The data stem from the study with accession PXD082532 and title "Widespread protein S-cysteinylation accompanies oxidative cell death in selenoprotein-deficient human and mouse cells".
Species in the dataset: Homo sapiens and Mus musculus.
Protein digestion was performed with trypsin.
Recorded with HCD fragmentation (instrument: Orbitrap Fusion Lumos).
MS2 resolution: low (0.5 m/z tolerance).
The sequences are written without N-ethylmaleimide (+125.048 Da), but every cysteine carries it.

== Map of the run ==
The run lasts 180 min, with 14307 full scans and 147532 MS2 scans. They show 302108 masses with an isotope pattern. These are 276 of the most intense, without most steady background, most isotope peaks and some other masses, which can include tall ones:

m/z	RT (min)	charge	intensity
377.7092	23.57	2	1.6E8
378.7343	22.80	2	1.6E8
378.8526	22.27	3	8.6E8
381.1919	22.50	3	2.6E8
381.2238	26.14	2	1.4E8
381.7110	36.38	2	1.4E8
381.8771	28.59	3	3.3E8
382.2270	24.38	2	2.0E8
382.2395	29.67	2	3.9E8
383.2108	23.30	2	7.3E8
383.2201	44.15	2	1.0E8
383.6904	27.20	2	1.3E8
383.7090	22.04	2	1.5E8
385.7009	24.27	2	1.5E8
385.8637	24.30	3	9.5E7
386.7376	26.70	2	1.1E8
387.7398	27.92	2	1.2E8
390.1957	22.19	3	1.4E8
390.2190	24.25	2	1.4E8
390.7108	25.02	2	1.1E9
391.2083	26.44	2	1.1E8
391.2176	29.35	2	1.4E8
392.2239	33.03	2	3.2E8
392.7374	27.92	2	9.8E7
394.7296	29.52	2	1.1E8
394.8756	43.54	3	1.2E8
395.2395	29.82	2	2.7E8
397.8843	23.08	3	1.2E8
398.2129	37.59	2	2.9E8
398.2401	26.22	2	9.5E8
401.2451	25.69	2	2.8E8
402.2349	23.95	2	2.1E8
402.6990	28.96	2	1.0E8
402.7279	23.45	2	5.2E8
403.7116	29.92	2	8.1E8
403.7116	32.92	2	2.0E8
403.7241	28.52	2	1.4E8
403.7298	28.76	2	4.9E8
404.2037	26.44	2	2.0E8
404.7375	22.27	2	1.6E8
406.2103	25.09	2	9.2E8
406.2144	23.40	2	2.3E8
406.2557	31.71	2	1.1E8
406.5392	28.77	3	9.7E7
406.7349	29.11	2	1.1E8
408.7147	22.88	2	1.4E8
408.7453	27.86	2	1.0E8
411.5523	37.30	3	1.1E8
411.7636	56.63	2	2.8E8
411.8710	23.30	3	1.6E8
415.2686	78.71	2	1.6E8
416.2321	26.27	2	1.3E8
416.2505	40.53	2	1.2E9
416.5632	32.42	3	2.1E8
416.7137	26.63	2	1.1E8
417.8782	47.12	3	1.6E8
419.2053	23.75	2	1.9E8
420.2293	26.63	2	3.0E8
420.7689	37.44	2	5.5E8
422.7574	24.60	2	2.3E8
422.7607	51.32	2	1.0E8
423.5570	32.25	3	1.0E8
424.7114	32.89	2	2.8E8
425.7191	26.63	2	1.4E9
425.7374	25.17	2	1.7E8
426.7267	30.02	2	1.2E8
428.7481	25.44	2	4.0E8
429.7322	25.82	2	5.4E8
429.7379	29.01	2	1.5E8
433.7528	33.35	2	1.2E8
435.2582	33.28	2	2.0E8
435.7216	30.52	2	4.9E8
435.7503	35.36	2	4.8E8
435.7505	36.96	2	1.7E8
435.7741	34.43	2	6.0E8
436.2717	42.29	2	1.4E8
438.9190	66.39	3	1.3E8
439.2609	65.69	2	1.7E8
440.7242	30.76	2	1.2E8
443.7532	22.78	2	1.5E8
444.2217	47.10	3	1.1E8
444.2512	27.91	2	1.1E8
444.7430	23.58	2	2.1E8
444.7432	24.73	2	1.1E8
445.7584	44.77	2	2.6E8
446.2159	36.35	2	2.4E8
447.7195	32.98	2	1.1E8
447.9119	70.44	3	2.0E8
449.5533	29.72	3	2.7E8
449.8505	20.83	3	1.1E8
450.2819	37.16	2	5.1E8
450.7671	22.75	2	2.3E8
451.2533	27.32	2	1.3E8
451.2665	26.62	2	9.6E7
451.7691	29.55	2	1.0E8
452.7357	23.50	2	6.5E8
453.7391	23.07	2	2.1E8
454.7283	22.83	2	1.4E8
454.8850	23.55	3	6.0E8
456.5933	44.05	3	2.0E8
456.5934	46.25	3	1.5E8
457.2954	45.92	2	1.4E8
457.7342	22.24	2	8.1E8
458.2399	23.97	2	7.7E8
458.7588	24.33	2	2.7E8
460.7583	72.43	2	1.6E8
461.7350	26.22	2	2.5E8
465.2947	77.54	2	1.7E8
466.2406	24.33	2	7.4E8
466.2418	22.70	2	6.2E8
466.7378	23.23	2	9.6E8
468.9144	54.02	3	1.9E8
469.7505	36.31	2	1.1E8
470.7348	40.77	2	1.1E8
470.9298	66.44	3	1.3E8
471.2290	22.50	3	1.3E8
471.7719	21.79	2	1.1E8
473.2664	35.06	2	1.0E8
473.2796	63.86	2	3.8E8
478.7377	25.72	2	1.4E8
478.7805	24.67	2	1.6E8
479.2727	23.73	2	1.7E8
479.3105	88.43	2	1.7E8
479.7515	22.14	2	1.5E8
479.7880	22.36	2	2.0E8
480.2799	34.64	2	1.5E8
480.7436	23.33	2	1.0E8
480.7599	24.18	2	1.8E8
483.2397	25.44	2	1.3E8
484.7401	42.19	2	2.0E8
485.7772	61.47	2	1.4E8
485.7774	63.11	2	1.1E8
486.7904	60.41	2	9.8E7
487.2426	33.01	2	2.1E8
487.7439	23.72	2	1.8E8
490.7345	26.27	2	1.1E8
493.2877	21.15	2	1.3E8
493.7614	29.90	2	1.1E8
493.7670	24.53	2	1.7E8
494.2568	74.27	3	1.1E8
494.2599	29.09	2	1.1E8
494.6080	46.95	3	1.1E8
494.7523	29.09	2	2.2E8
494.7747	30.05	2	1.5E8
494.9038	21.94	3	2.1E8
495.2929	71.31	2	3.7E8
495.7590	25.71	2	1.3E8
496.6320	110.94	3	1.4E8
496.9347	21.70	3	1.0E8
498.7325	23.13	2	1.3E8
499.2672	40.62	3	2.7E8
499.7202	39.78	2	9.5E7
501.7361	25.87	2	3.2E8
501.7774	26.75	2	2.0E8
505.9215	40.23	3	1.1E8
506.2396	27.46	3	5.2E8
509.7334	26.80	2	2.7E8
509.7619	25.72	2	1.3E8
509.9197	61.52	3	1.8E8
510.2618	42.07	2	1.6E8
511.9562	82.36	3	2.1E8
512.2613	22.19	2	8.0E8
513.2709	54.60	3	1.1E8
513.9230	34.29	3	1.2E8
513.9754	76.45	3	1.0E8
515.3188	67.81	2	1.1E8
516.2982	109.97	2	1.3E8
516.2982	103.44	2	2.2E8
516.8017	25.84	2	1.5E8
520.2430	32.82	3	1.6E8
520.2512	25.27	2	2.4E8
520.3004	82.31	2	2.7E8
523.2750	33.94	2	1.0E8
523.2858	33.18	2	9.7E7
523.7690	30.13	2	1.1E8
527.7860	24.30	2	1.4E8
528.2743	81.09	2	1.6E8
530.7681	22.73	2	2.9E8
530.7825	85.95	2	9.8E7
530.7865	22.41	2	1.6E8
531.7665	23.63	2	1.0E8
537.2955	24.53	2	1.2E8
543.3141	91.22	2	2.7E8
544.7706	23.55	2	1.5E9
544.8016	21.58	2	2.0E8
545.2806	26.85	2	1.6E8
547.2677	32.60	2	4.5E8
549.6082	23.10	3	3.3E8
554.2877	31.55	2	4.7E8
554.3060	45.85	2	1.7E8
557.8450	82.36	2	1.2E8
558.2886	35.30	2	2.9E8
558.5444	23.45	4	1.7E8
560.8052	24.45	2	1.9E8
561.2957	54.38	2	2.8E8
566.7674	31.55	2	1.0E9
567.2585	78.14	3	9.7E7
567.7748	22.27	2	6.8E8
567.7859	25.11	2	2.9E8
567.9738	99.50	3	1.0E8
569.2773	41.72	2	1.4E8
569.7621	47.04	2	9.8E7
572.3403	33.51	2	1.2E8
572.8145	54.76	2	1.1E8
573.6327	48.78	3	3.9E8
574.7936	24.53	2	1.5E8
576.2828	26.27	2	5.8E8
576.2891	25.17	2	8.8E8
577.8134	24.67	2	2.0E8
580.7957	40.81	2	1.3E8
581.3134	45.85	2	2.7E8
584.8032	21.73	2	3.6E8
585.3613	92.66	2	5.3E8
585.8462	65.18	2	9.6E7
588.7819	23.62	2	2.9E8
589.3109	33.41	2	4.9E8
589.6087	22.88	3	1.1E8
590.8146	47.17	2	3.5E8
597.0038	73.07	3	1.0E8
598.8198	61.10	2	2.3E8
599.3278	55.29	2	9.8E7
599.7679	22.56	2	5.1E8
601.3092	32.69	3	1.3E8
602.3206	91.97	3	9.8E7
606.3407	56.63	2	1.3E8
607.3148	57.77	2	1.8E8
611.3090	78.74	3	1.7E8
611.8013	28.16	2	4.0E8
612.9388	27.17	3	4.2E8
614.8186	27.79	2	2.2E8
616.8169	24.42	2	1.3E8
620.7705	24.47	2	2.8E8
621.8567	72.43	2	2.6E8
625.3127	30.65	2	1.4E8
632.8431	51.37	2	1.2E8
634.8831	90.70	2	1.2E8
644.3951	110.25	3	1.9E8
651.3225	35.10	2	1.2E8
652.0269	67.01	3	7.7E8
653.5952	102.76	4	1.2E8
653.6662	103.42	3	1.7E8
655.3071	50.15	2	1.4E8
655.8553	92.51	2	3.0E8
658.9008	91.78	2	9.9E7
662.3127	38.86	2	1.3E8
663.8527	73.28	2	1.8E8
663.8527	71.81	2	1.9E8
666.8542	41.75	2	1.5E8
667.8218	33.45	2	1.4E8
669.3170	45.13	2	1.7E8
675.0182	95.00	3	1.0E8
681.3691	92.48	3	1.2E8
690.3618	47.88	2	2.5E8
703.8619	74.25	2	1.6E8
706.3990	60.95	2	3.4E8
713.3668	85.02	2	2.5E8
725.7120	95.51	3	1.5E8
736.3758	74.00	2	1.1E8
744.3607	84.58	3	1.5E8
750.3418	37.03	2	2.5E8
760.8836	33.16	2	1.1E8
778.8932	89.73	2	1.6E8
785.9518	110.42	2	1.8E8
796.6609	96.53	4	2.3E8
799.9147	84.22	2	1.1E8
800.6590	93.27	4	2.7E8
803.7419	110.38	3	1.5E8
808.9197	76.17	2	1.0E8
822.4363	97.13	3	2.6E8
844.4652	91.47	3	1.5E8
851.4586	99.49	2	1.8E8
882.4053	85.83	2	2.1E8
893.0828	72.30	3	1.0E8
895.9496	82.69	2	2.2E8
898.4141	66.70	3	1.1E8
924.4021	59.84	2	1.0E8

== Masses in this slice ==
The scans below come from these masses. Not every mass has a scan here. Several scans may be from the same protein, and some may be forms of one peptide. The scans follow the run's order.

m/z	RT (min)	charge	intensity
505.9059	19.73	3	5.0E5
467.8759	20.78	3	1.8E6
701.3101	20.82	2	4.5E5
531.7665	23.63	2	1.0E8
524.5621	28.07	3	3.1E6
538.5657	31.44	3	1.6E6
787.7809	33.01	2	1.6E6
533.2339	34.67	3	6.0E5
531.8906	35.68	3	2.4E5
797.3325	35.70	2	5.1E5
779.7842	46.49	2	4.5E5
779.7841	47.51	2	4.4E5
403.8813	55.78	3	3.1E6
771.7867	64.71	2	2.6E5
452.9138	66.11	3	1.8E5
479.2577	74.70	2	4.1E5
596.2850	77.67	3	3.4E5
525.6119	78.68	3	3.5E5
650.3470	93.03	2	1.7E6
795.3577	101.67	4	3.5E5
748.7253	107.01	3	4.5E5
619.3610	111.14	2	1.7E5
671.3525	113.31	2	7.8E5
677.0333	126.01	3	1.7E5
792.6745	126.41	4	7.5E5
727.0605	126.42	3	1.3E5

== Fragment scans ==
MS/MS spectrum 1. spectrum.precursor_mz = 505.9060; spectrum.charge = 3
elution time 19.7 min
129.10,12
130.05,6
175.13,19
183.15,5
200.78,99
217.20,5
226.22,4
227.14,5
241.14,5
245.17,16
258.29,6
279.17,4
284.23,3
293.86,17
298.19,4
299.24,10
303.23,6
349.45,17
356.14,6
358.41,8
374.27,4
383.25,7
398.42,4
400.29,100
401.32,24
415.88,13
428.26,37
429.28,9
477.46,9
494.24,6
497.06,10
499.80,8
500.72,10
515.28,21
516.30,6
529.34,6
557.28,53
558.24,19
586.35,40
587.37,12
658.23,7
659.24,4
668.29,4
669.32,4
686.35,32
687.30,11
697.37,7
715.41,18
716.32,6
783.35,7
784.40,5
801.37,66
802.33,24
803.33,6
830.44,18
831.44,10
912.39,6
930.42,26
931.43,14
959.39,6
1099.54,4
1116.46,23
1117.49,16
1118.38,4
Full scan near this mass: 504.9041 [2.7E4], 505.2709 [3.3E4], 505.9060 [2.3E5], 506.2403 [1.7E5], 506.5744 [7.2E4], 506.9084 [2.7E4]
Sequence: RAAEEEDEADPKR, very high, 99%
Source protein: Parathymosin (PTMS, P20962, Homo sapiens)
Peak labels: y(1) = 175.13, y(2) = 303.23, y(3) = 400.29, y(3)^2 = 200.78, y(4) = 515.28, y(4)^2 = 258.29, y(5) = 586.35, y(5)^2 = 293.86, y(6) = 715.41, y(6)^2 = 358.41, y(7) = 830.44, y(7)^2 = 415.88, y(8) = 959.39, b(3) = 299.24, b(4) = 428.26, b(5) = 557.28, b(5)^2 = 279.17, b(6) = 686.35, b(7) = 801.37, b(8) = 930.42, b(10) = 1116.46, y(3)-NH3 = 383.25, y(6)-H2O = 697.37, y(6)-H2O^2 = 349.45, b(6)-H2O = 668.29, b(7)-H2O = 783.35, b(8)-H2O = 912.39, a(1) = 129.10, a(5) = 529.34, b(4) M+1 = 429.28, y(4) M+1 = 516.30, b(5) M+1 = 558.24, y(5) M+1 = 587.37, b(6) M+1 = 687.30, y(6) M+1 = 716.32, b(7) M+1 = 802.33, y(7) M+1 = 831.44, b(8) M+1 = 931.43, b(10) M+1 = 1117.49

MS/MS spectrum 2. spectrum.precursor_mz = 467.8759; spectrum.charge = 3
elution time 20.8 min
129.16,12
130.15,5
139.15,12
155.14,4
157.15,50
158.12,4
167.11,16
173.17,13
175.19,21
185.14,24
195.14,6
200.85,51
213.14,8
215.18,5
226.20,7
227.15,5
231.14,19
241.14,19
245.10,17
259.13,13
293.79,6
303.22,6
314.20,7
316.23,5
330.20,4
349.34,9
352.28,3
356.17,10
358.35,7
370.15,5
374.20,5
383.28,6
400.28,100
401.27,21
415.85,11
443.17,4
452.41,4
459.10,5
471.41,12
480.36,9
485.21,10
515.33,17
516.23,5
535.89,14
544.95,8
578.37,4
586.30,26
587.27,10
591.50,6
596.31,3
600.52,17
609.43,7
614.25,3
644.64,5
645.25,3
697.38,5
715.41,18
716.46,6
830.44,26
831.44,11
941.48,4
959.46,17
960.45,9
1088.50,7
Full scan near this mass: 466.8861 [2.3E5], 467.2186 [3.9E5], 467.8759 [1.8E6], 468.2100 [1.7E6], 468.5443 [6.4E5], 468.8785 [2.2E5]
Against scan 1, the neutral mass is about 114.09 Da lighter. The peaks in common include that scan's y(4), y(5), y(5)^2, y(6), y(6)^2, y(7), y(7)^2 and y(8). Moved by the same mass: scan 1's b(3) to 185.14 (b(2) here), b(4) to 314.20 (b(3) here), b(5) to 443.17 (b(4) here).
Sequence: (+42.01)-AAEEEDEADPKR, high, 85%
Source protein: Parathymosin (PTMS, P20962, Homo sapiens)
Peak labels: y(1) = 175.19, y(2) = 303.22, y(3) = 400.28, y(3)^2 = 200.85, y(4) = 515.33, y(5) = 586.30, y(5)^2 = 293.79, y(6) = 715.41, y(6)^2 = 358.35, y(7) = 830.44, y(7)^2 = 415.85, y(8) = 959.46, y(8)^2 = 480.36, y(9) = 1088.50, y(9)^2 = 544.95, y(10)^2 = 609.43, b(2) = 185.14, b(3) = 314.20, b(4) = 443.17, b(11)^2 = 614.25, y(3)-NH3 = 383.28, y(6)-H2O = 697.38, y(6)-H2O^2 = 349.34, y(8)-H2O = 941.48, y(8)-H2O^2 = 471.41, y(9)-H2O^2 = 535.89, y(10)-H2O^2 = 600.52, b(2)-H2O = 167.11, a(2) or y(1)-H2O = 157.15, y(3) M+1 = 401.27, y(4) M+1 = 516.23, y(5) M+1 = 587.27, y(6) M+1 = 716.46, y(7) M+1 = 831.44, y(8) M+1 = 960.45

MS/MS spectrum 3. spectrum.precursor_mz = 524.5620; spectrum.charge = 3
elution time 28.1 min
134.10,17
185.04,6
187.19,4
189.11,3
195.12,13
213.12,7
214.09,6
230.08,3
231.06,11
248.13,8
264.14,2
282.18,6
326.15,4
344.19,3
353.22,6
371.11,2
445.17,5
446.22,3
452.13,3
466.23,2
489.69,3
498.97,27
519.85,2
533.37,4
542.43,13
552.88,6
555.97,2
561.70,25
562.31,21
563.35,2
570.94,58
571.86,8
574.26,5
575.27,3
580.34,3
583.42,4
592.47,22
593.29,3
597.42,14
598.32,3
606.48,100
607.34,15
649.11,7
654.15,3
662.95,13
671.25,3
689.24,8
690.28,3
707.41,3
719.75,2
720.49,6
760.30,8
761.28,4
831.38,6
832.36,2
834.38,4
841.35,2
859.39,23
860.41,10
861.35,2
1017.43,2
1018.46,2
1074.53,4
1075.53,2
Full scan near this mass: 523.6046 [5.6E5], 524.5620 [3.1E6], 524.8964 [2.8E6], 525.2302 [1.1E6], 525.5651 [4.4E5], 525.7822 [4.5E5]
Sequence: HGSYEDAVHSGALND, very high, 99%
Source protein: T-complex protein 1 subunit alpha (TCP1, P17987, Homo sapiens)
Peak labels: y(1) = 134.10, y(2) = 248.13, b(2) = 195.12, b(3) = 282.18, b(4) = 445.17, b(5) = 574.26, b(6) = 689.24, b(7) = 760.30, b(8) = 859.39, b(9)^2 = 498.97, b(10)^2 = 542.43, b(11)^2 = 570.94, b(12)^2 = 606.48, b(13)^2 = 662.95, y(2)-H2O = 230.08, y(2)-NH3 = 231.06, y(3)-NH3 = 344.19, b(3)-H2O = 264.14, b(6)-H2O = 671.25, b(8)-H2O = 841.35, b(11)-H2O^2 = 561.70, b(12)-H2O^2 = 597.42, b(6) M+1 = 690.28, b(7) M+1 = 761.28, b(8) M+1 = 860.41

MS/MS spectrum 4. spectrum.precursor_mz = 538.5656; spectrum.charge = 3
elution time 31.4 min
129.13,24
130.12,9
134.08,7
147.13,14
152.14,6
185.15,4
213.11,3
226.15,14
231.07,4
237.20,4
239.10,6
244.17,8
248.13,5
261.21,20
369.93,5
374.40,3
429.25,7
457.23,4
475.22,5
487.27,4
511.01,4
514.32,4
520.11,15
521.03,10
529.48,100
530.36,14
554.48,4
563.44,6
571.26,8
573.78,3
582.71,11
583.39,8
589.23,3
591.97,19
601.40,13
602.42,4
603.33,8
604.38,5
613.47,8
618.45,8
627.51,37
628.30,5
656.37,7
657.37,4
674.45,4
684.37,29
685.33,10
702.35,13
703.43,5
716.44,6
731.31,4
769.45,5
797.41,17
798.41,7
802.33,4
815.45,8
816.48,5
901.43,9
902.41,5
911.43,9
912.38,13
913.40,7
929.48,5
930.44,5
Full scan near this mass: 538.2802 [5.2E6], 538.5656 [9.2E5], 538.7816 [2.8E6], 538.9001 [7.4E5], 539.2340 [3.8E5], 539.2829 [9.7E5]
Relative to scan 3, the neutral mass is about 42.01 Da heavier. The peaks in common include that scan's y(1) and y(2). Shifted by that mass: scan 3's b(2) to 237.20, b(4) to 487.27, b(6) to 731.31, b(7) to 802.33, b(8) to 901.43.
Sequence: (+42.01)-HGSYEDAVHSGALND, high, 85%
Source protein: T-complex protein 1 subunit alpha (TCP1, P17987, Homo sapiens)
Peak labels: y(1) = 134.08, y(2) = 248.13, b(2) = 237.20, b(4) = 487.27, b(4)^2 = 244.17, b(6) = 731.31, b(7) = 802.33, b(8) = 901.43, b(9)^2 = 520.11, b(10)^2 = 563.44, b(11)^2 = 591.97, b(12)^2 = 627.51, y(2)-NH3 = 231.07, b(11)-H2O^2 = 582.71, b(12)-H2O^2 = 618.45, a(1) = 152.14, b(8) M+1 = 902.41

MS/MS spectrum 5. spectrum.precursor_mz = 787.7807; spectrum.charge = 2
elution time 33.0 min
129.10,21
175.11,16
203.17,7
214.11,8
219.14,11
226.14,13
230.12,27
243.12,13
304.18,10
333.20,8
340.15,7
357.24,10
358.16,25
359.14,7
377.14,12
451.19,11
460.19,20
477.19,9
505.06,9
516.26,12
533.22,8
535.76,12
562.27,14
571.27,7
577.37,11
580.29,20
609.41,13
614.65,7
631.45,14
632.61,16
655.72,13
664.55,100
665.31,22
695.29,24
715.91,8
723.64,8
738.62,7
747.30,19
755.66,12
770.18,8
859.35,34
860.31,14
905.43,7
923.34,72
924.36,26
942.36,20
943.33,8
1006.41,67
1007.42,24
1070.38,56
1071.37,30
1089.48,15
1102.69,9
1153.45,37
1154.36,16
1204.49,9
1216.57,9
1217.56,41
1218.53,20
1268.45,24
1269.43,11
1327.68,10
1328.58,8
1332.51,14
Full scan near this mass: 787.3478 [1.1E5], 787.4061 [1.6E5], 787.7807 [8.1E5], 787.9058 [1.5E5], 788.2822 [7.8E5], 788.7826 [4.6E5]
Sequence: GANDFM(+15.99)CDEM(+15.99)ER, very high, 99%
Source protein: T-complex protein 1 subunit alpha (TCP1, P17987, Homo sapiens)
Peak labels: y(1) = 175.11, y(2) = 304.18, y(3) = 451.19, y(4) = 580.29, y(5) = 695.29, y(6) = 923.34, y(7) = 1070.38, y(7)^2 = 535.76, y(8) = 1217.56, y(8)^2 = 609.41, y(9) = 1332.51, y(10)^2 = 723.64, b(2) = 129.10, b(3) = 243.12, b(4) = 358.16, y(4)-H2O = 562.27, y(6)-H2O = 905.43, b(3)-NH3 = 226.14, b(4)-H2O = 340.15, a(5) = 477.19, b(4) M+1 = 359.14, y(6) M+1 = 924.36, y(7) M+1 = 1071.37, y(8) M+1 = 1218.53

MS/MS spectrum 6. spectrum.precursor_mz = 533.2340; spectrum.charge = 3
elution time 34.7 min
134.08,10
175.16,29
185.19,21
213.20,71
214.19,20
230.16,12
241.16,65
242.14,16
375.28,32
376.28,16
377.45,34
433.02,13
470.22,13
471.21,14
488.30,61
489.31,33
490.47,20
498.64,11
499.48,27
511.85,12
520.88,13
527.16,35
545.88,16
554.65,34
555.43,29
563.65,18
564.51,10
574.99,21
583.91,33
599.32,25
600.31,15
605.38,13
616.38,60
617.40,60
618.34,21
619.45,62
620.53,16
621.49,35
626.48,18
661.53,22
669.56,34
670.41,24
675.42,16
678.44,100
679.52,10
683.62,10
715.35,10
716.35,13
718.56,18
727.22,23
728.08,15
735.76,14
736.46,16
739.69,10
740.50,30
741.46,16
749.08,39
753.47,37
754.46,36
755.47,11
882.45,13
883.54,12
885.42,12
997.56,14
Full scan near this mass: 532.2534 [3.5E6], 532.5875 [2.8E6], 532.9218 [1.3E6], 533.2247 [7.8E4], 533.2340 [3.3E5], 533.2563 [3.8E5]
Relative to scan 3, this peptide measures about 26.02 Da heavier. Shared peaks include that scan's y(1). Shifted by that mass, divided by the ion's charge: scan 3's b(4) to 471.21, b(6) to 715.35, b(8) to 885.42, b(9)^2 to 511.85, b(11)^2 to 583.91.
Sequence: (+26.02)-HGSYEDAVHSGALND, moderate, 80%
Source protein: T-complex protein 1 subunit alpha (TCP1, P17987, Homo sapiens), if the peptide is right
Peak labels: y(1) = 134.08, b(4) = 471.21, b(6) = 715.35, b(8) = 885.42, b(9)^2 = 511.85, b(11)^2 = 583.91, b(12)^2 = 619.45, y(2)-H2O = 230.16, precursor-H2O^3 = 527.16

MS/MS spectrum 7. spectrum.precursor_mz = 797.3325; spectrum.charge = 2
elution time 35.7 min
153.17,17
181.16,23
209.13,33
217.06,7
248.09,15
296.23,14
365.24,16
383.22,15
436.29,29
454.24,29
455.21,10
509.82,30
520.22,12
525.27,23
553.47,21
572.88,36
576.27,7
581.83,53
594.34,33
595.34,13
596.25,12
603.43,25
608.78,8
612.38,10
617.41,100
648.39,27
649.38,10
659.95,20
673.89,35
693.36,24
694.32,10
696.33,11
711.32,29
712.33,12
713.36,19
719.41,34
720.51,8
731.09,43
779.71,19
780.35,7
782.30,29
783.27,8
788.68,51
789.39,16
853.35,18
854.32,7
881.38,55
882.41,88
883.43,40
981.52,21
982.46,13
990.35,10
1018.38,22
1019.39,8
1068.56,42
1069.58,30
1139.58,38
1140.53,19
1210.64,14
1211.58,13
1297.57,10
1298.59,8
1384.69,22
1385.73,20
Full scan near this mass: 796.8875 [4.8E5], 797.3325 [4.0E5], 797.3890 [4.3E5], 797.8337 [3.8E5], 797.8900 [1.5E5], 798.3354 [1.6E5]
Against scan 3, this peptide measures about 21.99 Da heavier. The peaks in common include scan 3's y(2). Shifted by that mass, divided by the ion's charge: that scan's b(6) to 711.32, b(7) to 782.30, b(8) to 881.38, b(9)^2 to 509.82, b(10)^2 to 553.47.
Sequence: HGSYEDAVHSGALND with a sodium ion in place of a proton (+21.982 Da) (unlocalised), high, 90%
Source protein: T-complex protein 1 subunit alpha (TCP1, P17987, Homo sapiens)
Peak labels: y(2) = 248.09, y(6) = 576.27, y(7) = 713.36, y(9) = 883.43, b(6) = 711.32, b(7) = 782.30, b(8) = 881.38, b(9) = 1018.38, b(9)^2 = 509.82, b(10)^2 = 553.47, b(11)^2 = 581.83, b(12)^2 = 617.41, b(13)^2 = 673.89, b(14)^2 = 731.09, y(7)-NH3 = 696.33, y(10)-NH3 = 981.52, b(6)-H2O = 693.36, a(8) = 853.35, precursor-H2O^2 = 788.68, b(6)-H2O M+1 = 694.32, b(6) M+1 = 712.33, b(7) M+1 = 783.27, y(10)-NH3 M+1 = 982.46, b(9) M+1 = 1019.39

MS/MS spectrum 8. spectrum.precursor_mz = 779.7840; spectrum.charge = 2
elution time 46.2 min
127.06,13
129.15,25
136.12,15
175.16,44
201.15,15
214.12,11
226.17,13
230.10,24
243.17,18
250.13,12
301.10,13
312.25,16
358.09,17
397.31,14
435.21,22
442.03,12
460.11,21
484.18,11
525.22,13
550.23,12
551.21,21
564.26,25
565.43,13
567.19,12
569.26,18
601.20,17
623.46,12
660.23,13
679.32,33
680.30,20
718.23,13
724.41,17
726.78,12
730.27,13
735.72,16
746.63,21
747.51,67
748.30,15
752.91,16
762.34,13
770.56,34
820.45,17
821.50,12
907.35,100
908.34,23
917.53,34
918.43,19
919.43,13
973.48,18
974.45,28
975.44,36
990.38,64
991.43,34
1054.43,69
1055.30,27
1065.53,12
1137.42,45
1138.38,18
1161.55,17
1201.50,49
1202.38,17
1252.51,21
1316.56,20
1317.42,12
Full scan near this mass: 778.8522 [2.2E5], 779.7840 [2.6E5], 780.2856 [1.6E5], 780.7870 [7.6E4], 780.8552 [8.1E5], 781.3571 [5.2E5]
Relative to scan 5, this peptide measures about 15.99 Da lighter. The peaks in common include that scan's b(2), b(3), b(4) and y(1). Moved by the same mass: that scan's y(3) to 435.21, y(4) to 564.26, y(5) to 679.32, y(6) to 907.35, y(7) to 1054.43.
Sequence: GANDFM(+15.99)CDEMER, very high, 99%
Source protein: T-complex protein 1 subunit alpha (TCP1, P17987, Homo sapiens)
Peak labels: y(1) = 175.16, y(3) = 435.21, y(4) = 564.26, y(5) = 679.32, y(6) = 907.35, y(7) = 1054.43, y(8) = 1201.50, y(8)^2 = 601.20, y(9) = 1316.56, b(2) = 129.15, b(3) = 243.17, b(4) = 358.09, b(3)-NH3 = 226.17, precursor-H2O^2 = 770.56, y(6) M+1 = 908.34, y(7) M+1 = 1055.30, y(8) M+1 = 1202.38, y(9) M+1 = 1317.42

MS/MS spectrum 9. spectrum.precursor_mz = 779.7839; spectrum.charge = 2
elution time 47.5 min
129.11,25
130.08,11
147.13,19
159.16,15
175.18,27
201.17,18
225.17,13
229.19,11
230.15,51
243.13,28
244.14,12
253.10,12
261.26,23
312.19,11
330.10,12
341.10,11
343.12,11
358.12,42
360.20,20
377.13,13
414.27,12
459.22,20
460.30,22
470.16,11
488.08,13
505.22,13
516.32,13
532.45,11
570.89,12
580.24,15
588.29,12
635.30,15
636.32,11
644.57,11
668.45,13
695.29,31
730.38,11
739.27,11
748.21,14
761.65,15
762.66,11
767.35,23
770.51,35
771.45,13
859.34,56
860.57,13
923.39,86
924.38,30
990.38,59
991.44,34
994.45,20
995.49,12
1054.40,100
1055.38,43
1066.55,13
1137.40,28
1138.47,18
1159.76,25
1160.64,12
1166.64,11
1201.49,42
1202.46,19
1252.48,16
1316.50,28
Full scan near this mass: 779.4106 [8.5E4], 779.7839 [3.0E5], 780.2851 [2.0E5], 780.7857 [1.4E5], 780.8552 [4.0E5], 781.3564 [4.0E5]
Same precursor as scan 8. A modification may sit on another residue here, which would move the fragments between the two sites. Shared peaks include that scan's b(2), b(3), b(4), y(1), y(7), y(8) and y(9).
Sequence: GANDFMCDEM(+15.99)ER, very high, 99%
Source protein: T-complex protein 1 subunit alpha (TCP1, P17987, Homo sapiens)
Peak labels: y(1) = 175.18, y(4) = 580.24, y(5) = 695.29, y(6) = 923.39, y(7) = 1054.40, y(8) = 1201.49, y(9) = 1316.50, b(2) = 129.11, b(3) = 243.13, b(4) = 358.12, b(5) = 505.22, b(3)-H2O = 225.17, b(4)-NH3 = 341.10, a(4) = 330.10, precursor-H2O^2 = 770.51, y(6) M+1 = 924.38, y(7) M+1 = 1055.38, y(8) M+1 = 1202.46

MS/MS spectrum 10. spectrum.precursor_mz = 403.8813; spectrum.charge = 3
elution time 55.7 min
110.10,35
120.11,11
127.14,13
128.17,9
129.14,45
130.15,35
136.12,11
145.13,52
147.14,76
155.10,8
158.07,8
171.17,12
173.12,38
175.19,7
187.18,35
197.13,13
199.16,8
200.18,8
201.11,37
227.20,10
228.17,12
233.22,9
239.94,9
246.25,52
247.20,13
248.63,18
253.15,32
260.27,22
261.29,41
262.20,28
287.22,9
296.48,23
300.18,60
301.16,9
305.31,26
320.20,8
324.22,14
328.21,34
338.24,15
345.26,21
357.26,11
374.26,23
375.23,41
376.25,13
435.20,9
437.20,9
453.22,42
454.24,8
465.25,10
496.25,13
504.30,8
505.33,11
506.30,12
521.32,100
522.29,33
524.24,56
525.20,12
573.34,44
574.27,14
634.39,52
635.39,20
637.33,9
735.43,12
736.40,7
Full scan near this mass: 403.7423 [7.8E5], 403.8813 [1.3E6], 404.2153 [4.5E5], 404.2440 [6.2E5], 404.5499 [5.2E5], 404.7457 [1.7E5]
Sequence: SLHDALCVVK, very high, 99%
Source protein: T-complex protein 1 subunit alpha (TCP1, P17987, Homo sapiens)
Peak labels: y(1) = 147.14, y(2) = 246.25, y(3) = 345.26, y(4) = 573.34, y(4)^2 = 287.22, y(7)^2 = 437.20, y(8)^2 = 505.33, y(9)^3 = 375.23, b(2) = 201.11, b(3) = 338.24, b(4) = 453.22, b(4)^2 = 227.20, b(5) = 524.24, b(6) = 637.33, y(1)-H2O = 129.14, y(2)-H2O = 228.17, b(3)-H2O = 320.20, b(4)-H2O = 435.20, b(5)-H2O = 506.30, a(2) = 173.12, H immonium = 110.10, b(4) M+1 = 454.24, b(5) M+1 = 525.20, y(4) M+1 = 574.27

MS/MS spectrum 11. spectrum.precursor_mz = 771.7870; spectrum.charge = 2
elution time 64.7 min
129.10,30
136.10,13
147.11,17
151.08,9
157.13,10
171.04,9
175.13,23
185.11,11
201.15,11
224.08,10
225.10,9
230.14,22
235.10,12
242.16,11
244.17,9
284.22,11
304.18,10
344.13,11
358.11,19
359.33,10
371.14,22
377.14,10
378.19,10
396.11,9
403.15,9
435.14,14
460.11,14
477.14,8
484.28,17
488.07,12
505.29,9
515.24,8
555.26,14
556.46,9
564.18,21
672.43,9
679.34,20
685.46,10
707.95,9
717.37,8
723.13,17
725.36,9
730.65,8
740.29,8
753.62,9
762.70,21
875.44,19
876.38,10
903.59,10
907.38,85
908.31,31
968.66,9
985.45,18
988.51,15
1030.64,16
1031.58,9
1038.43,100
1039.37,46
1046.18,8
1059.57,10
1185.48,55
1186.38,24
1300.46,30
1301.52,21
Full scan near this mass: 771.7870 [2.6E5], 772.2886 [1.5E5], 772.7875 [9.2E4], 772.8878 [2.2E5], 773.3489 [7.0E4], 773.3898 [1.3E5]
Relative to scan 9, this peptide measures about 15.99 Da lighter. Shared peaks include scan 9's b(2), b(4), b(5) and y(1). Shifted by that mass: that scan's y(4) to 564.18, y(5) to 679.34, y(6) to 907.38, y(7) to 1038.43, y(8) to 1185.48.
Sequence: GANDFMCDEMER, very high, 99%
Source protein: T-complex protein 1 subunit alpha (TCP1, P17987, Homo sapiens)
Peak labels: y(1) = 175.13, y(2) = 304.18, y(3) = 435.14, y(4) = 564.18, y(5) = 679.34, y(6) = 907.38, y(7) = 1038.43, y(8) = 1185.48, y(9) = 1300.46, y(10)^2 = 707.95, b(2) = 129.10, b(4) = 358.11, b(5) = 505.29, y(1)-H2O = 157.13, a(5) = 477.14, precursor-H2O^2 = 762.70, y(6) M+1 = 908.31, y(7) M+1 = 1039.37, y(8) M+1 = 1186.38, y(9) M+1 = 1301.52

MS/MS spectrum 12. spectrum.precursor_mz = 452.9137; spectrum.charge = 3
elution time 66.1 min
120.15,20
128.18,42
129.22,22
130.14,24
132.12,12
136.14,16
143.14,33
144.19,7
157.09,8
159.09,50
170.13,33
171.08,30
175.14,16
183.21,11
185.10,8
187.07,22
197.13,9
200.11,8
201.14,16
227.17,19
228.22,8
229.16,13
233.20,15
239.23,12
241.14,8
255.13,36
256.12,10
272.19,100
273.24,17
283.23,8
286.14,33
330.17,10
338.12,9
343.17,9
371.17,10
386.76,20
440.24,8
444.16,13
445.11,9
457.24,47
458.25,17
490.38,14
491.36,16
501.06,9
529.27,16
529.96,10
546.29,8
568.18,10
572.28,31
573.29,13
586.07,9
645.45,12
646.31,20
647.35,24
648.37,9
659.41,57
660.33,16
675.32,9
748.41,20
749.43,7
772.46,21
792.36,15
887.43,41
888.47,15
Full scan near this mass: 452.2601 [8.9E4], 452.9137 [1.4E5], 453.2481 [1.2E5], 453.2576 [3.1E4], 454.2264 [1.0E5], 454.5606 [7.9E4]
Sequence: WIGLDLSN(+0.98)GKPR, high, 90%
Source protein: T-complex protein 1 subunit alpha (TCP1, P17987, Homo sapiens)
Peak labels: y(1) = 175.14, y(2) = 272.19, y(4) = 457.24, y(4)^2 = 229.16, y(5) = 572.28, y(6) = 659.41, y(6)^2 = 330.17, y(7) = 772.46, y(7)^2 = 386.76, y(8) = 887.43, y(8)^2 = 444.16, y(9)^2 = 501.06, y(10)^2 = 529.27, y(11)^2 = 586.07, y(1)-H2O = 157.09, y(2)-NH3 = 255.13, y(4)-NH3 = 440.24, b(2)-NH3 = 283.23, W immonium = 159.09, y(4) M+1 = 458.25, y(5) M+1 = 573.29, y(6) M+1 = 660.33, y(8) M+1 = 888.47

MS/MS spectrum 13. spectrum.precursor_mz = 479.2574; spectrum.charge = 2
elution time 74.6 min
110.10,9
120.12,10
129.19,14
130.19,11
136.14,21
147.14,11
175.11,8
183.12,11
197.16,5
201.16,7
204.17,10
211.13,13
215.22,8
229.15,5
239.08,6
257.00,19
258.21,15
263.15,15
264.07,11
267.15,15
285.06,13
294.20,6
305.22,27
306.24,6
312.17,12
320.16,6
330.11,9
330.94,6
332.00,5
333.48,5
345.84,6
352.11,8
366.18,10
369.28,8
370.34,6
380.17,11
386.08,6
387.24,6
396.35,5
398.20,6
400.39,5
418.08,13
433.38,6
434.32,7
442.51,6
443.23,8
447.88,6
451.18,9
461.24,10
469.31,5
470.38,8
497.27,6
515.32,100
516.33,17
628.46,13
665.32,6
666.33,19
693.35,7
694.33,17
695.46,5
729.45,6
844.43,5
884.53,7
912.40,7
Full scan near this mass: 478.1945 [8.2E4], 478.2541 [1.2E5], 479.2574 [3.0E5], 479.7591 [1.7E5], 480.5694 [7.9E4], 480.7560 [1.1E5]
Sequence: CTLPLTGK, very high, 99%
Source protein: Succinyl-CoA:3-ketoacid coenzyme A transferase 1, mitochondrial (OXCT1, P55809, Homo sapiens)
Peak labels: y(1) = 147.14, y(2) = 204.17, y(3) = 305.22, y(5) = 515.32, y(6) = 628.46, y(7) = 729.45, b(2) = 330.11, b(3) = 443.23, y(1)-H2O = 129.19, y(5)-H2O = 497.27, b(2)-H2O = 312.17, precursor-H2O^2 = 470.38, y(5) M+1 = 516.33

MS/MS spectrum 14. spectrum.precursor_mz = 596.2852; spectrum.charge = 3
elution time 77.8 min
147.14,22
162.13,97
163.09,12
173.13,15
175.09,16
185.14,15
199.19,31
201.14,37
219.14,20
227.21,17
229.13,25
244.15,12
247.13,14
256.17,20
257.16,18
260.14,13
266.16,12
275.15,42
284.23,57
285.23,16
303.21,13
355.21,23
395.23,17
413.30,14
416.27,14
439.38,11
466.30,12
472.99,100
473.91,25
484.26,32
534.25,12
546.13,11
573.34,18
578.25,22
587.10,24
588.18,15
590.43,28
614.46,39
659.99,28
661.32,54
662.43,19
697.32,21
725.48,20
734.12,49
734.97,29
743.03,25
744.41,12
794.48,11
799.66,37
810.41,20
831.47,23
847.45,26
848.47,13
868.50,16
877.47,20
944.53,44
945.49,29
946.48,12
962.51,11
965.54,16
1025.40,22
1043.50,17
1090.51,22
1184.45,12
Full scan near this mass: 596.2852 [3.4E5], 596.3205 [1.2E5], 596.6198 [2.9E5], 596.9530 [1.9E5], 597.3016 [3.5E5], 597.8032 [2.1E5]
Sequence: (+42.01)-FLQEHGSDSFLAEHK, moderate, 80%
Source protein: Peptidyl-prolyl cis-trans isomerase FKBP3 (FKBP3, Q00688, Homo sapiens), if the peptide is right
Peak labels: y(1) = 147.14, y(2) = 284.23, y(3) = 413.30, y(4) = 484.26, y(6) = 744.41, y(7) = 831.47, y(7)^2 = 416.27, y(10) = 1090.51, y(10)^2 = 546.13, y(11)^2 = 614.46, y(13)^2 = 743.03, y(14)^2 = 799.66, b(2) = 303.21, b(5) = 697.32, b(9) = 1043.50, y(2)-H2O = 266.16, y(3)-H2O = 395.23, y(4)-H2O = 466.30, a(1) = 162.13, a(2) = 275.15, precursor-H2O^3 = 590.43

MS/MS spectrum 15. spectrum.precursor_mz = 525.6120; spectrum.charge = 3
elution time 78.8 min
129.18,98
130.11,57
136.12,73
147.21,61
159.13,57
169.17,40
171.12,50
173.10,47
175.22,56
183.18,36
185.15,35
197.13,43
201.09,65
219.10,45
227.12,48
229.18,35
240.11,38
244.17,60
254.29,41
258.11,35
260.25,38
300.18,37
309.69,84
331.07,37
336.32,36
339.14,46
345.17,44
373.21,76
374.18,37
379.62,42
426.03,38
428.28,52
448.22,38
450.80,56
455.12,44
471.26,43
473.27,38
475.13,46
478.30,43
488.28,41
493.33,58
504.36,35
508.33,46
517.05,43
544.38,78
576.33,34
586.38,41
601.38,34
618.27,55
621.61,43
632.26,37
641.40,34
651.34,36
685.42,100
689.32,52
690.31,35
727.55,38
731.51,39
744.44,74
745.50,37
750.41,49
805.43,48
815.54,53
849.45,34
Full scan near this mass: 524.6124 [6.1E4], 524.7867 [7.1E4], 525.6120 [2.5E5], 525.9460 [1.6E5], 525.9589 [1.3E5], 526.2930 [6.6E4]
Sequence: (+42.01)-SQNVM(+15.99)AAASIANIVK, high, 90%
Source protein: T-complex protein 1 subunit alpha (TCP1, P17987, Homo sapiens)
Peak labels: y(1) = 147.21, y(4) = 473.27, y(5) = 544.38, y(7) = 744.44, y(8) = 815.54, b(2) = 258.11, b(4) = 471.26, b(5) = 618.27, b(6) = 689.32, y(1)-H2O = 129.18, y(7) M+1 = 745.50

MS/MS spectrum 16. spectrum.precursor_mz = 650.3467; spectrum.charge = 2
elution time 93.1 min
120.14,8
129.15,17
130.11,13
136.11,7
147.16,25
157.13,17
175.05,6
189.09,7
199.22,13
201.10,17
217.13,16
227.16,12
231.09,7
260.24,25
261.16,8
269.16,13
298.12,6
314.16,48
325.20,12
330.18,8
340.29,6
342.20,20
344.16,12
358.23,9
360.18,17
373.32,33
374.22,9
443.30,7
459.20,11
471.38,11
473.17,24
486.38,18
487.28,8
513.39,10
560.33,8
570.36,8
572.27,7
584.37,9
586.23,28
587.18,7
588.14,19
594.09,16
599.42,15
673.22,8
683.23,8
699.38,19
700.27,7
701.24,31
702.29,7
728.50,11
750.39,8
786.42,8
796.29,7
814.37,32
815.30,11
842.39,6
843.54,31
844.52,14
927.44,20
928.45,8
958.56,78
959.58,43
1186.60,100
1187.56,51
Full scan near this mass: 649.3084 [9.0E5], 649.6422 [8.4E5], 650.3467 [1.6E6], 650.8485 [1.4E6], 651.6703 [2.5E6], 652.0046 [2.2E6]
Sequence: ICDDELILIK, very high, 99%
Source protein: T-complex protein 1 subunit alpha (TCP1, P17987, Homo sapiens)
Peak labels: y(1) = 147.16, y(2) = 260.24, y(3) = 373.32, y(4) = 486.38, y(5) = 599.42, y(6) = 728.50, y(7) = 843.54, y(8) = 958.56, y(9) = 1186.60, y(9)^2 = 594.09, b(2) = 342.20, b(4) = 572.27, b(5) = 701.24, b(6) = 814.37, b(7) = 927.44, y(1)-H2O = 129.15, b(5)-H2O = 683.23, b(6)-H2O = 796.29, a(2) = 314.16, a(5) = 673.22, a(6) = 786.42, y(3) M+1 = 374.22, y(4) M+1 = 487.28, b(5) M+1 = 702.29, b(6) M+1 = 815.30, y(7) M+1 = 844.52, b(7) M+1 = 928.45, y(8) M+1 = 959.58, y(9) M+1 = 1187.56

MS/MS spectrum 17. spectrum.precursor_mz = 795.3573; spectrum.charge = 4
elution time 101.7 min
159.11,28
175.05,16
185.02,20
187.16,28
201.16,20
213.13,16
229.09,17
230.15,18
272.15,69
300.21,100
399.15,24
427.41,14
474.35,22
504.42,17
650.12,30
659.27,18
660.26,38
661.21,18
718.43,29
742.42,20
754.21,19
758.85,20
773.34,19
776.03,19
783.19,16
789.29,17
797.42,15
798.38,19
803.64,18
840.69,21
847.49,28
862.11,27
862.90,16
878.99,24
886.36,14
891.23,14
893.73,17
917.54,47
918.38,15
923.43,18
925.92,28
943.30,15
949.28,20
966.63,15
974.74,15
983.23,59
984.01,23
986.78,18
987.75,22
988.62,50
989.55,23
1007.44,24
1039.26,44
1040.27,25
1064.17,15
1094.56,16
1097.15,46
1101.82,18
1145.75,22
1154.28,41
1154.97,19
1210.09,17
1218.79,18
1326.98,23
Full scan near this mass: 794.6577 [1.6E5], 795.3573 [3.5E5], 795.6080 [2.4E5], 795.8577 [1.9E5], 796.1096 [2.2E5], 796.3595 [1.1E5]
Sequence: LWLDNTENDLNQGDDHGFSPLHWACR, very high, 99%
Source protein: Scaffold protein ILK (ILK, Q13418, Homo sapiens)
Peak labels: y(1) = 175.05, y(3) = 474.35, y(4) = 660.26, y(5) = 797.42, y(5)^2 = 399.15, y(7) = 1007.44, y(7)^2 = 504.42, y(8) = 1094.56, y(11)^2 = 718.43, y(12)^2 = 776.03, y(14)^2 = 862.11, y(15)^2 = 925.92, y(16)^2 = 983.23, y(17)^2 = 1039.26, y(18)^2 = 1097.15, y(19)^2 = 1154.28, y(20)^2 = 1218.79, b(2) = 300.21, a(2) = 272.15, W immonium = 159.11, y(4) M+1 = 661.21

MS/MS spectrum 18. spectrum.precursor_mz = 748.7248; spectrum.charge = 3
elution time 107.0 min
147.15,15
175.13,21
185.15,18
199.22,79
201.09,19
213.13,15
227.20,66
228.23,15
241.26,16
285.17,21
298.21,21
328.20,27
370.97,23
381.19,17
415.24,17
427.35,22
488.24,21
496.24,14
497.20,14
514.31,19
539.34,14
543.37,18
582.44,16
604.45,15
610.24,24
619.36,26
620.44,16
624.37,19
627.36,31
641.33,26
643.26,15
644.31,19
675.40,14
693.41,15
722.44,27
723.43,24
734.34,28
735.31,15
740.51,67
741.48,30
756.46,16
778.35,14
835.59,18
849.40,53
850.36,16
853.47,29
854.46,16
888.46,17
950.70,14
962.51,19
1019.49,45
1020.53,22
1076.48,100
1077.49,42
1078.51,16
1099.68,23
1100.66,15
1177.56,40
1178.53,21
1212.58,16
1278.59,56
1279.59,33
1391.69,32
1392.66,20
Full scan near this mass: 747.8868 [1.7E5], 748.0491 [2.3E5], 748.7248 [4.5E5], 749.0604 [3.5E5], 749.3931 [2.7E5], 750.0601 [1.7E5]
Sequence: ILATGANVILTTGGIDDMCLK, very high, 99%
Source protein: T-complex protein 1 subunit alpha (TCP1, P17987, Homo sapiens)
Peak labels: y(1) = 147.15, y(3) = 488.24, y(4) = 619.36, y(5) = 734.34, y(6) = 849.40, y(7) = 962.51, y(8) = 1019.49, y(9) = 1076.48, y(10) = 1177.56, y(11) = 1278.59, y(12) = 1391.69, b(2) = 227.20, b(3) = 298.21, b(7) = 641.33, b(8) = 740.51, b(9) = 853.47, b(4)-H2O = 381.19, b(7)-NH3 = 624.37, b(8)-H2O = 722.44, b(9)-H2O = 835.59, b(13)-H2O^2 = 604.45, a(2) = 199.22, y(5) M+1 = 735.31, b(8) M+1 = 741.48, y(6) M+1 = 850.36, b(9) M+1 = 854.46, y(8) M+1 = 1020.53, y(9) M+1 = 1077.49, y(10) M+1 = 1178.53, y(11) M+1 = 1279.59, y(12) M+1 = 1392.66

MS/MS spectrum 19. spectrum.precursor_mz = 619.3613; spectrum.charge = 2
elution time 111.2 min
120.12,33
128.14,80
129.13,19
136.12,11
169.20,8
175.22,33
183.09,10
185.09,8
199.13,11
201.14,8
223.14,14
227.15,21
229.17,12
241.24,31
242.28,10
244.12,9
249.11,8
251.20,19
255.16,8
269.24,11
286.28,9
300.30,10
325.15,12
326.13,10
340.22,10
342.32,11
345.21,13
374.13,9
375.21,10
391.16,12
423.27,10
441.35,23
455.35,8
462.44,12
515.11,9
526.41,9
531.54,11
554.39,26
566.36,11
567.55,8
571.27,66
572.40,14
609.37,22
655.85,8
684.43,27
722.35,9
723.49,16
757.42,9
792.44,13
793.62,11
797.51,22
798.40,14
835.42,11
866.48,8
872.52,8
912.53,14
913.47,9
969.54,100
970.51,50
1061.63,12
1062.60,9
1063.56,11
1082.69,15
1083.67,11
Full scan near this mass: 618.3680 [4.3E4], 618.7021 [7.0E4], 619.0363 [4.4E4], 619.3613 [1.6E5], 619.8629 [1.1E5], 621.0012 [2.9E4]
Sequence: (+42.01)-LLGDLLPEAVR, high, 85%
Source protein: Probable E3 ubiquitin-protein ligase IRF2BPL (IRF2BPL, Q9H1B7, Homo sapiens)
Peak labels: y(1) = 175.22, y(3) = 345.21, y(5) = 571.27, y(5)^2 = 286.28, y(6) = 684.43, y(7) = 797.51, y(8) = 912.53, y(9) = 969.54, y(10) = 1082.69, b(2) = 269.24, b(4) = 441.35, b(5) = 554.39, b(10) = 1063.56, b(2)-H2O = 251.20, b(4)-H2O = 423.27, a(1) = 128.14, a(2) = 241.24, y(5) M+1 = 572.40, y(7) M+1 = 798.40, y(8) M+1 = 913.47, y(9) M+1 = 970.51, y(10) M+1 = 1083.67

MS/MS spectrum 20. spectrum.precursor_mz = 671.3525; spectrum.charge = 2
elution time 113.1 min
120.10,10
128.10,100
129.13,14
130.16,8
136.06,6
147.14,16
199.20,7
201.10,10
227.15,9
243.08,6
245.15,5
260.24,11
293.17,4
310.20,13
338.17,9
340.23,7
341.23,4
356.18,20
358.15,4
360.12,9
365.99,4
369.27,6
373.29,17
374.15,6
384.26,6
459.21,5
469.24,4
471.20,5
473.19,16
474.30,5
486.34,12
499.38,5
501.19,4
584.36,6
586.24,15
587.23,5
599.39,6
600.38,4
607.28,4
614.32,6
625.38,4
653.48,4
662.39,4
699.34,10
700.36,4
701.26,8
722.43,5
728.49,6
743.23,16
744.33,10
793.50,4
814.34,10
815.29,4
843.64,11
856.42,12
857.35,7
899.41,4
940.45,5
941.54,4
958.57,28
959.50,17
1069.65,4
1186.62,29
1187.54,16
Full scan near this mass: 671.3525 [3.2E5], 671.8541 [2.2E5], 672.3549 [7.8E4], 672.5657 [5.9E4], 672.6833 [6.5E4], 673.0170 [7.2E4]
Relative to scan 16, this peptide measures about 42.01 Da heavier. Recurring here: scan 16's y(2), y(3), y(4), y(5), y(6), y(7), y(8) and y(9). Shifted by that mass: scan 16's b(2) to 384.26, b(4) to 614.32, b(5) to 743.23, b(6) to 856.42.
Sequence: (+42.01)-ICDDELILIK, high, 90%
Source protein: T-complex protein 1 subunit alpha (TCP1, P17987, Homo sapiens)
Peak labels: y(1) = 147.14, y(2) = 260.24, y(3) = 373.29, y(4) = 486.34, y(5) = 599.39, y(6) = 728.49, y(7) = 843.64, y(8) = 958.57, y(9) = 1186.62, b(2) = 384.26, b(4) = 614.32, b(5) = 743.23, b(6) = 856.42, a(1) = 128.10, a(2) = 356.18, a(3) = 471.20, a(4) = 586.24, precursor-H2O^2 = 662.39, b(6) M+1 = 857.35, y(8) M+1 = 959.50, y(9) M+1 = 1187.54

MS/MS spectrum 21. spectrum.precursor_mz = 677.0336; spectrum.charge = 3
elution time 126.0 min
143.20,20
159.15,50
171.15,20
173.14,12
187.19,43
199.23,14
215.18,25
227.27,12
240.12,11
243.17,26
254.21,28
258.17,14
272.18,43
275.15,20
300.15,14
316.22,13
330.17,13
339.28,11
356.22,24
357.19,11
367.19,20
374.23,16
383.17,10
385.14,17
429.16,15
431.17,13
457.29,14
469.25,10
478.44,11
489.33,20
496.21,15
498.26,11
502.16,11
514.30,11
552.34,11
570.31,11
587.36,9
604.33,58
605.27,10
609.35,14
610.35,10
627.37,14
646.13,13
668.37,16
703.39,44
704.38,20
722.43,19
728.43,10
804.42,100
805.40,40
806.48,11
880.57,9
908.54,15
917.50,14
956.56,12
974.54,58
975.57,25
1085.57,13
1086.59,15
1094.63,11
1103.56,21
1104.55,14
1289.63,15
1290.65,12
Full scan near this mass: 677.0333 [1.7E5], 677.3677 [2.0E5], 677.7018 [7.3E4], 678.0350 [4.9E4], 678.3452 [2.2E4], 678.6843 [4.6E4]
Sequence: GLTLIELWEGLTVDDVQK, very high, 99%
Source protein: Succinyl-CoA:3-ketoacid coenzyme A transferase 1, mitochondrial (OXCT1, P55809, Homo sapiens)
Peak labels: y(2) = 275.15, y(3) = 374.23, y(4) = 489.33, y(5) = 604.33, y(6) = 703.39, y(7) = 804.42, y(8) = 917.50, y(9) = 974.54, y(10) = 1103.56, y(10)^2 = 552.34, y(11) = 1289.63, b(2) = 171.15, b(3) = 272.18, b(4) = 385.14, b(5) = 498.26, b(6) = 627.37, y(2)-NH3 = 258.17, y(3)-H2O = 356.22, y(9)-H2O = 956.56, y(10)-H2O = 1085.57, y(10)-NH3 = 1086.59, b(3)-H2O = 254.21, b(4)-H2O = 367.19, b(6)-H2O = 609.35, b(7)-H2O = 722.43, b(8)-H2O = 908.54, b(10)-H2O = 1094.63, a(2) = 143.20, W immonium = 159.15, y(5) M+1 = 605.27, y(6) M+1 = 704.38, y(7) M+1 = 805.40, y(9) M+1 = 975.57, y(10) M+1 = 1104.55, y(11) M+1 = 1290.65

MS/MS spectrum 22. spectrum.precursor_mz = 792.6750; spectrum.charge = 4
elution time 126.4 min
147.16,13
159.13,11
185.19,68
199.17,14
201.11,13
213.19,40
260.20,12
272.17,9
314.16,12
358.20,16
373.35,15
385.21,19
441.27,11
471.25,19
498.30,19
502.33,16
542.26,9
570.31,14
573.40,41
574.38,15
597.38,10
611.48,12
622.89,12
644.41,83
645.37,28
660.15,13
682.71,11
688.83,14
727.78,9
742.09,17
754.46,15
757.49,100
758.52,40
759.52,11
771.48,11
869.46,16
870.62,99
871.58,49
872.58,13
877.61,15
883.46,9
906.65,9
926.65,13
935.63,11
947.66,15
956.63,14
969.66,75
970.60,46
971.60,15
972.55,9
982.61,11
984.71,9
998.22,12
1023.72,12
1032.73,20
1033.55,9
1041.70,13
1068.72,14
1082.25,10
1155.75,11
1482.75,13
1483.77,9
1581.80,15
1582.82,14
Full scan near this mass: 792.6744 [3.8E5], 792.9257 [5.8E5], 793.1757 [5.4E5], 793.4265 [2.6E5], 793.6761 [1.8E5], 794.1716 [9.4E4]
Sequence: VLCELADLQDKEVGDGTTSVVIIAAELLK, very high, 99%
Source protein: T-complex protein 1 subunit alpha (TCP1, P17987, Homo sapiens)
Peak labels: y(1) = 147.16, y(2) = 260.20, y(3) = 373.35, y(4) = 502.33, y(5) = 573.40, y(6) = 644.41, y(7) = 757.49, y(8) = 870.62, y(9) = 969.66, y(10) = 1068.72, y(11) = 1155.75, y(28)^3 = 1023.72, b(2) = 213.19, b(3) = 441.27, b(4) = 570.31, b(6) = 754.46, b(7) = 869.46, b(8) = 982.61, b(12) = 1482.75, b(12)^2 = 742.09, b(13) = 1581.80, b(15)^2 = 877.61, b(17)^2 = 956.63, b(17)-H2O^2 = 947.66, b(18)-H2O^2 = 998.22, b(19)-H2O^2 = 1041.70, a(2) = 185.19, a(4) = 542.26, y(5) M+1 = 574.38, y(6) M+1 = 645.37, y(7) M+1 = 758.52, y(8) M+1 = 871.58, y(9) M+1 = 970.60, b(12) M+1 = 1483.77, b(13) M+1 = 1582.82

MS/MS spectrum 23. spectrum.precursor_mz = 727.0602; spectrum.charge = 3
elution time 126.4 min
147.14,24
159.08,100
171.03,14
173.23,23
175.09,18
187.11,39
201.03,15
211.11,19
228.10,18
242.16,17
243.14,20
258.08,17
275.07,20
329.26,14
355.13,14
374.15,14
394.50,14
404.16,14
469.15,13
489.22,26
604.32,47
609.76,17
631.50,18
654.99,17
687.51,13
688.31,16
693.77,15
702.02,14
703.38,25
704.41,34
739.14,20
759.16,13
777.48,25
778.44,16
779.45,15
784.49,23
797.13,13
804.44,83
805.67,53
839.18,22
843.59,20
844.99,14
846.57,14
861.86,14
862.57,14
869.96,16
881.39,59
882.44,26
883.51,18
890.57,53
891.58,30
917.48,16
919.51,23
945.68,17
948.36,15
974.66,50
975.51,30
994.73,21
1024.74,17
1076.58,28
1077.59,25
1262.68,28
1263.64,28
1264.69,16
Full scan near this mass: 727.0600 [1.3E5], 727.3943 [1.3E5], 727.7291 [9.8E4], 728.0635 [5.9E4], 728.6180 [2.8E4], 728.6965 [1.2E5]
Compared with scan 21, the neutral mass is about 150.08 Da heavier. Recurring here: scan 21's y(2), y(3), y(4), y(5), y(6), y(7), y(8) and y(9).
Sequence: KGLTLIELWEGLTVDDVQK with a sodium ion in place of a proton (+21.982 Da) (unlocalised), high, 90%
Source protein: Succinyl-CoA:3-ketoacid coenzyme A transferase 1, mitochondrial (OXCT1, P55809, Homo sapiens)
Peak labels: y(1) = 147.14, y(2) = 275.07, y(3) = 374.15, y(4) = 489.22, y(5) = 604.32, y(6) = 703.38, y(7) = 804.44, y(8) = 917.48, y(9) = 974.66, y(12)^2 = 702.02, b(9) = 1076.58, b(11) = 1262.68, b(12)^2 = 688.31, b(13)^2 = 739.14, a(8) = 862.57, b(7) or y(13)^2 = 777.48, b(8) or y(15)^2 = 890.57, W immonium = 159.08, y(9) M+1 = 975.51

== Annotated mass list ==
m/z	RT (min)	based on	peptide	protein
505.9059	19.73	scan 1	RAAEEEDEADPKR	PTMS
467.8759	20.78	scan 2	(+42.01)-AAEEEDEADPKR	PTMS
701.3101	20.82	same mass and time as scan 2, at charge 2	(+42.01)-AAEEEDEADPKR	PTMS
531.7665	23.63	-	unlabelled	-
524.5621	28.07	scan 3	HGSYEDAVHSGALND	TCP1
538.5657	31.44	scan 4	(+42.01)-HGSYEDAVHSGALND	TCP1
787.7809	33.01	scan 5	GANDFM(+15.99)CDEM(+15.99)ER	TCP1
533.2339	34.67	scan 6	(+26.02)-HGSYEDAVHSGALND (uncertain)	TCP1, if the peptide is right
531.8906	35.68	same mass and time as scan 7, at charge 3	HGSYEDAVHSGALND with a sodium ion in place of a proton (+21.982 Da) (unlocalised)	TCP1
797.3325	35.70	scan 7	HGSYEDAVHSGALND with a sodium ion in place of a proton (+21.982 Da); the site is not settled	TCP1
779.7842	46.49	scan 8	GANDFM(+15.99)CDEMER	TCP1
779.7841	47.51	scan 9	GANDFMCDEM(+15.99)ER	TCP1
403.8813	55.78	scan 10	SLHDALCVVK	TCP1
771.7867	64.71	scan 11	GANDFMCDEMER	TCP1
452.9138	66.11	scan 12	WIGLDLSN(+0.98)GKPR	TCP1
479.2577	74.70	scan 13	CTLPLTGK	OXCT1
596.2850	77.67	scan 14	(+42.01)-FLQEHGSDSFLAEHK (uncertain)	FKBP3, if the peptide is right
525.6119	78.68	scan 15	(+42.01)-SQNVM(+15.99)AAASIANIVK	TCP1
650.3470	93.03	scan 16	ICDDELILIK	TCP1
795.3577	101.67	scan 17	LWLDNTENDLNQGDDHGFSPLHWACR	ILK
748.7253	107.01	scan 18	ILATGANVILTTGGIDDMCLK	TCP1
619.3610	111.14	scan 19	(+42.01)-LLGDLLPEAVR	IRF2BPL
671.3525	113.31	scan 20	(+42.01)-ICDDELILIK	TCP1
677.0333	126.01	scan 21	GLTLIELWEGLTVDDVQK	OXCT1
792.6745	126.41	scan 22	VLCELADLQDKEVGDGTTSVVIIAAELLK	TCP1
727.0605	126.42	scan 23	KGLTLIELWEGLTVDDVQK with a sodium ion in place of a proton (+21.982 Da) (unlocalised)	OXCT1

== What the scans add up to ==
- Scans 1 and 2: 2 peptides of Parathymosin (PTMS, P20962, Homo sapiens). These scans cover residues 81-93 of its 102 residues.
- Scans 3, 4, 5, 7, 8, 9, 10, 11, 12, 15, 16, 18, 20 and 22: 8 peptides of T-complex protein 1 subunit alpha (TCP1, P17987, Homo sapiens). These scans cover residues 19-33, 74-102, 278-298, 356-365, 379-400, 485-496 and 542-556 of its 556 residues. Scan 6 may belong here too.
- Scans 13, 21 and 23: 3 peptides of Succinyl-CoA:3-ketoacid coenzyme A transferase 1, mitochondrial (OXCT1, P55809, Homo sapiens). These scans cover residues 456-463 and 482-500 of its 520 residues.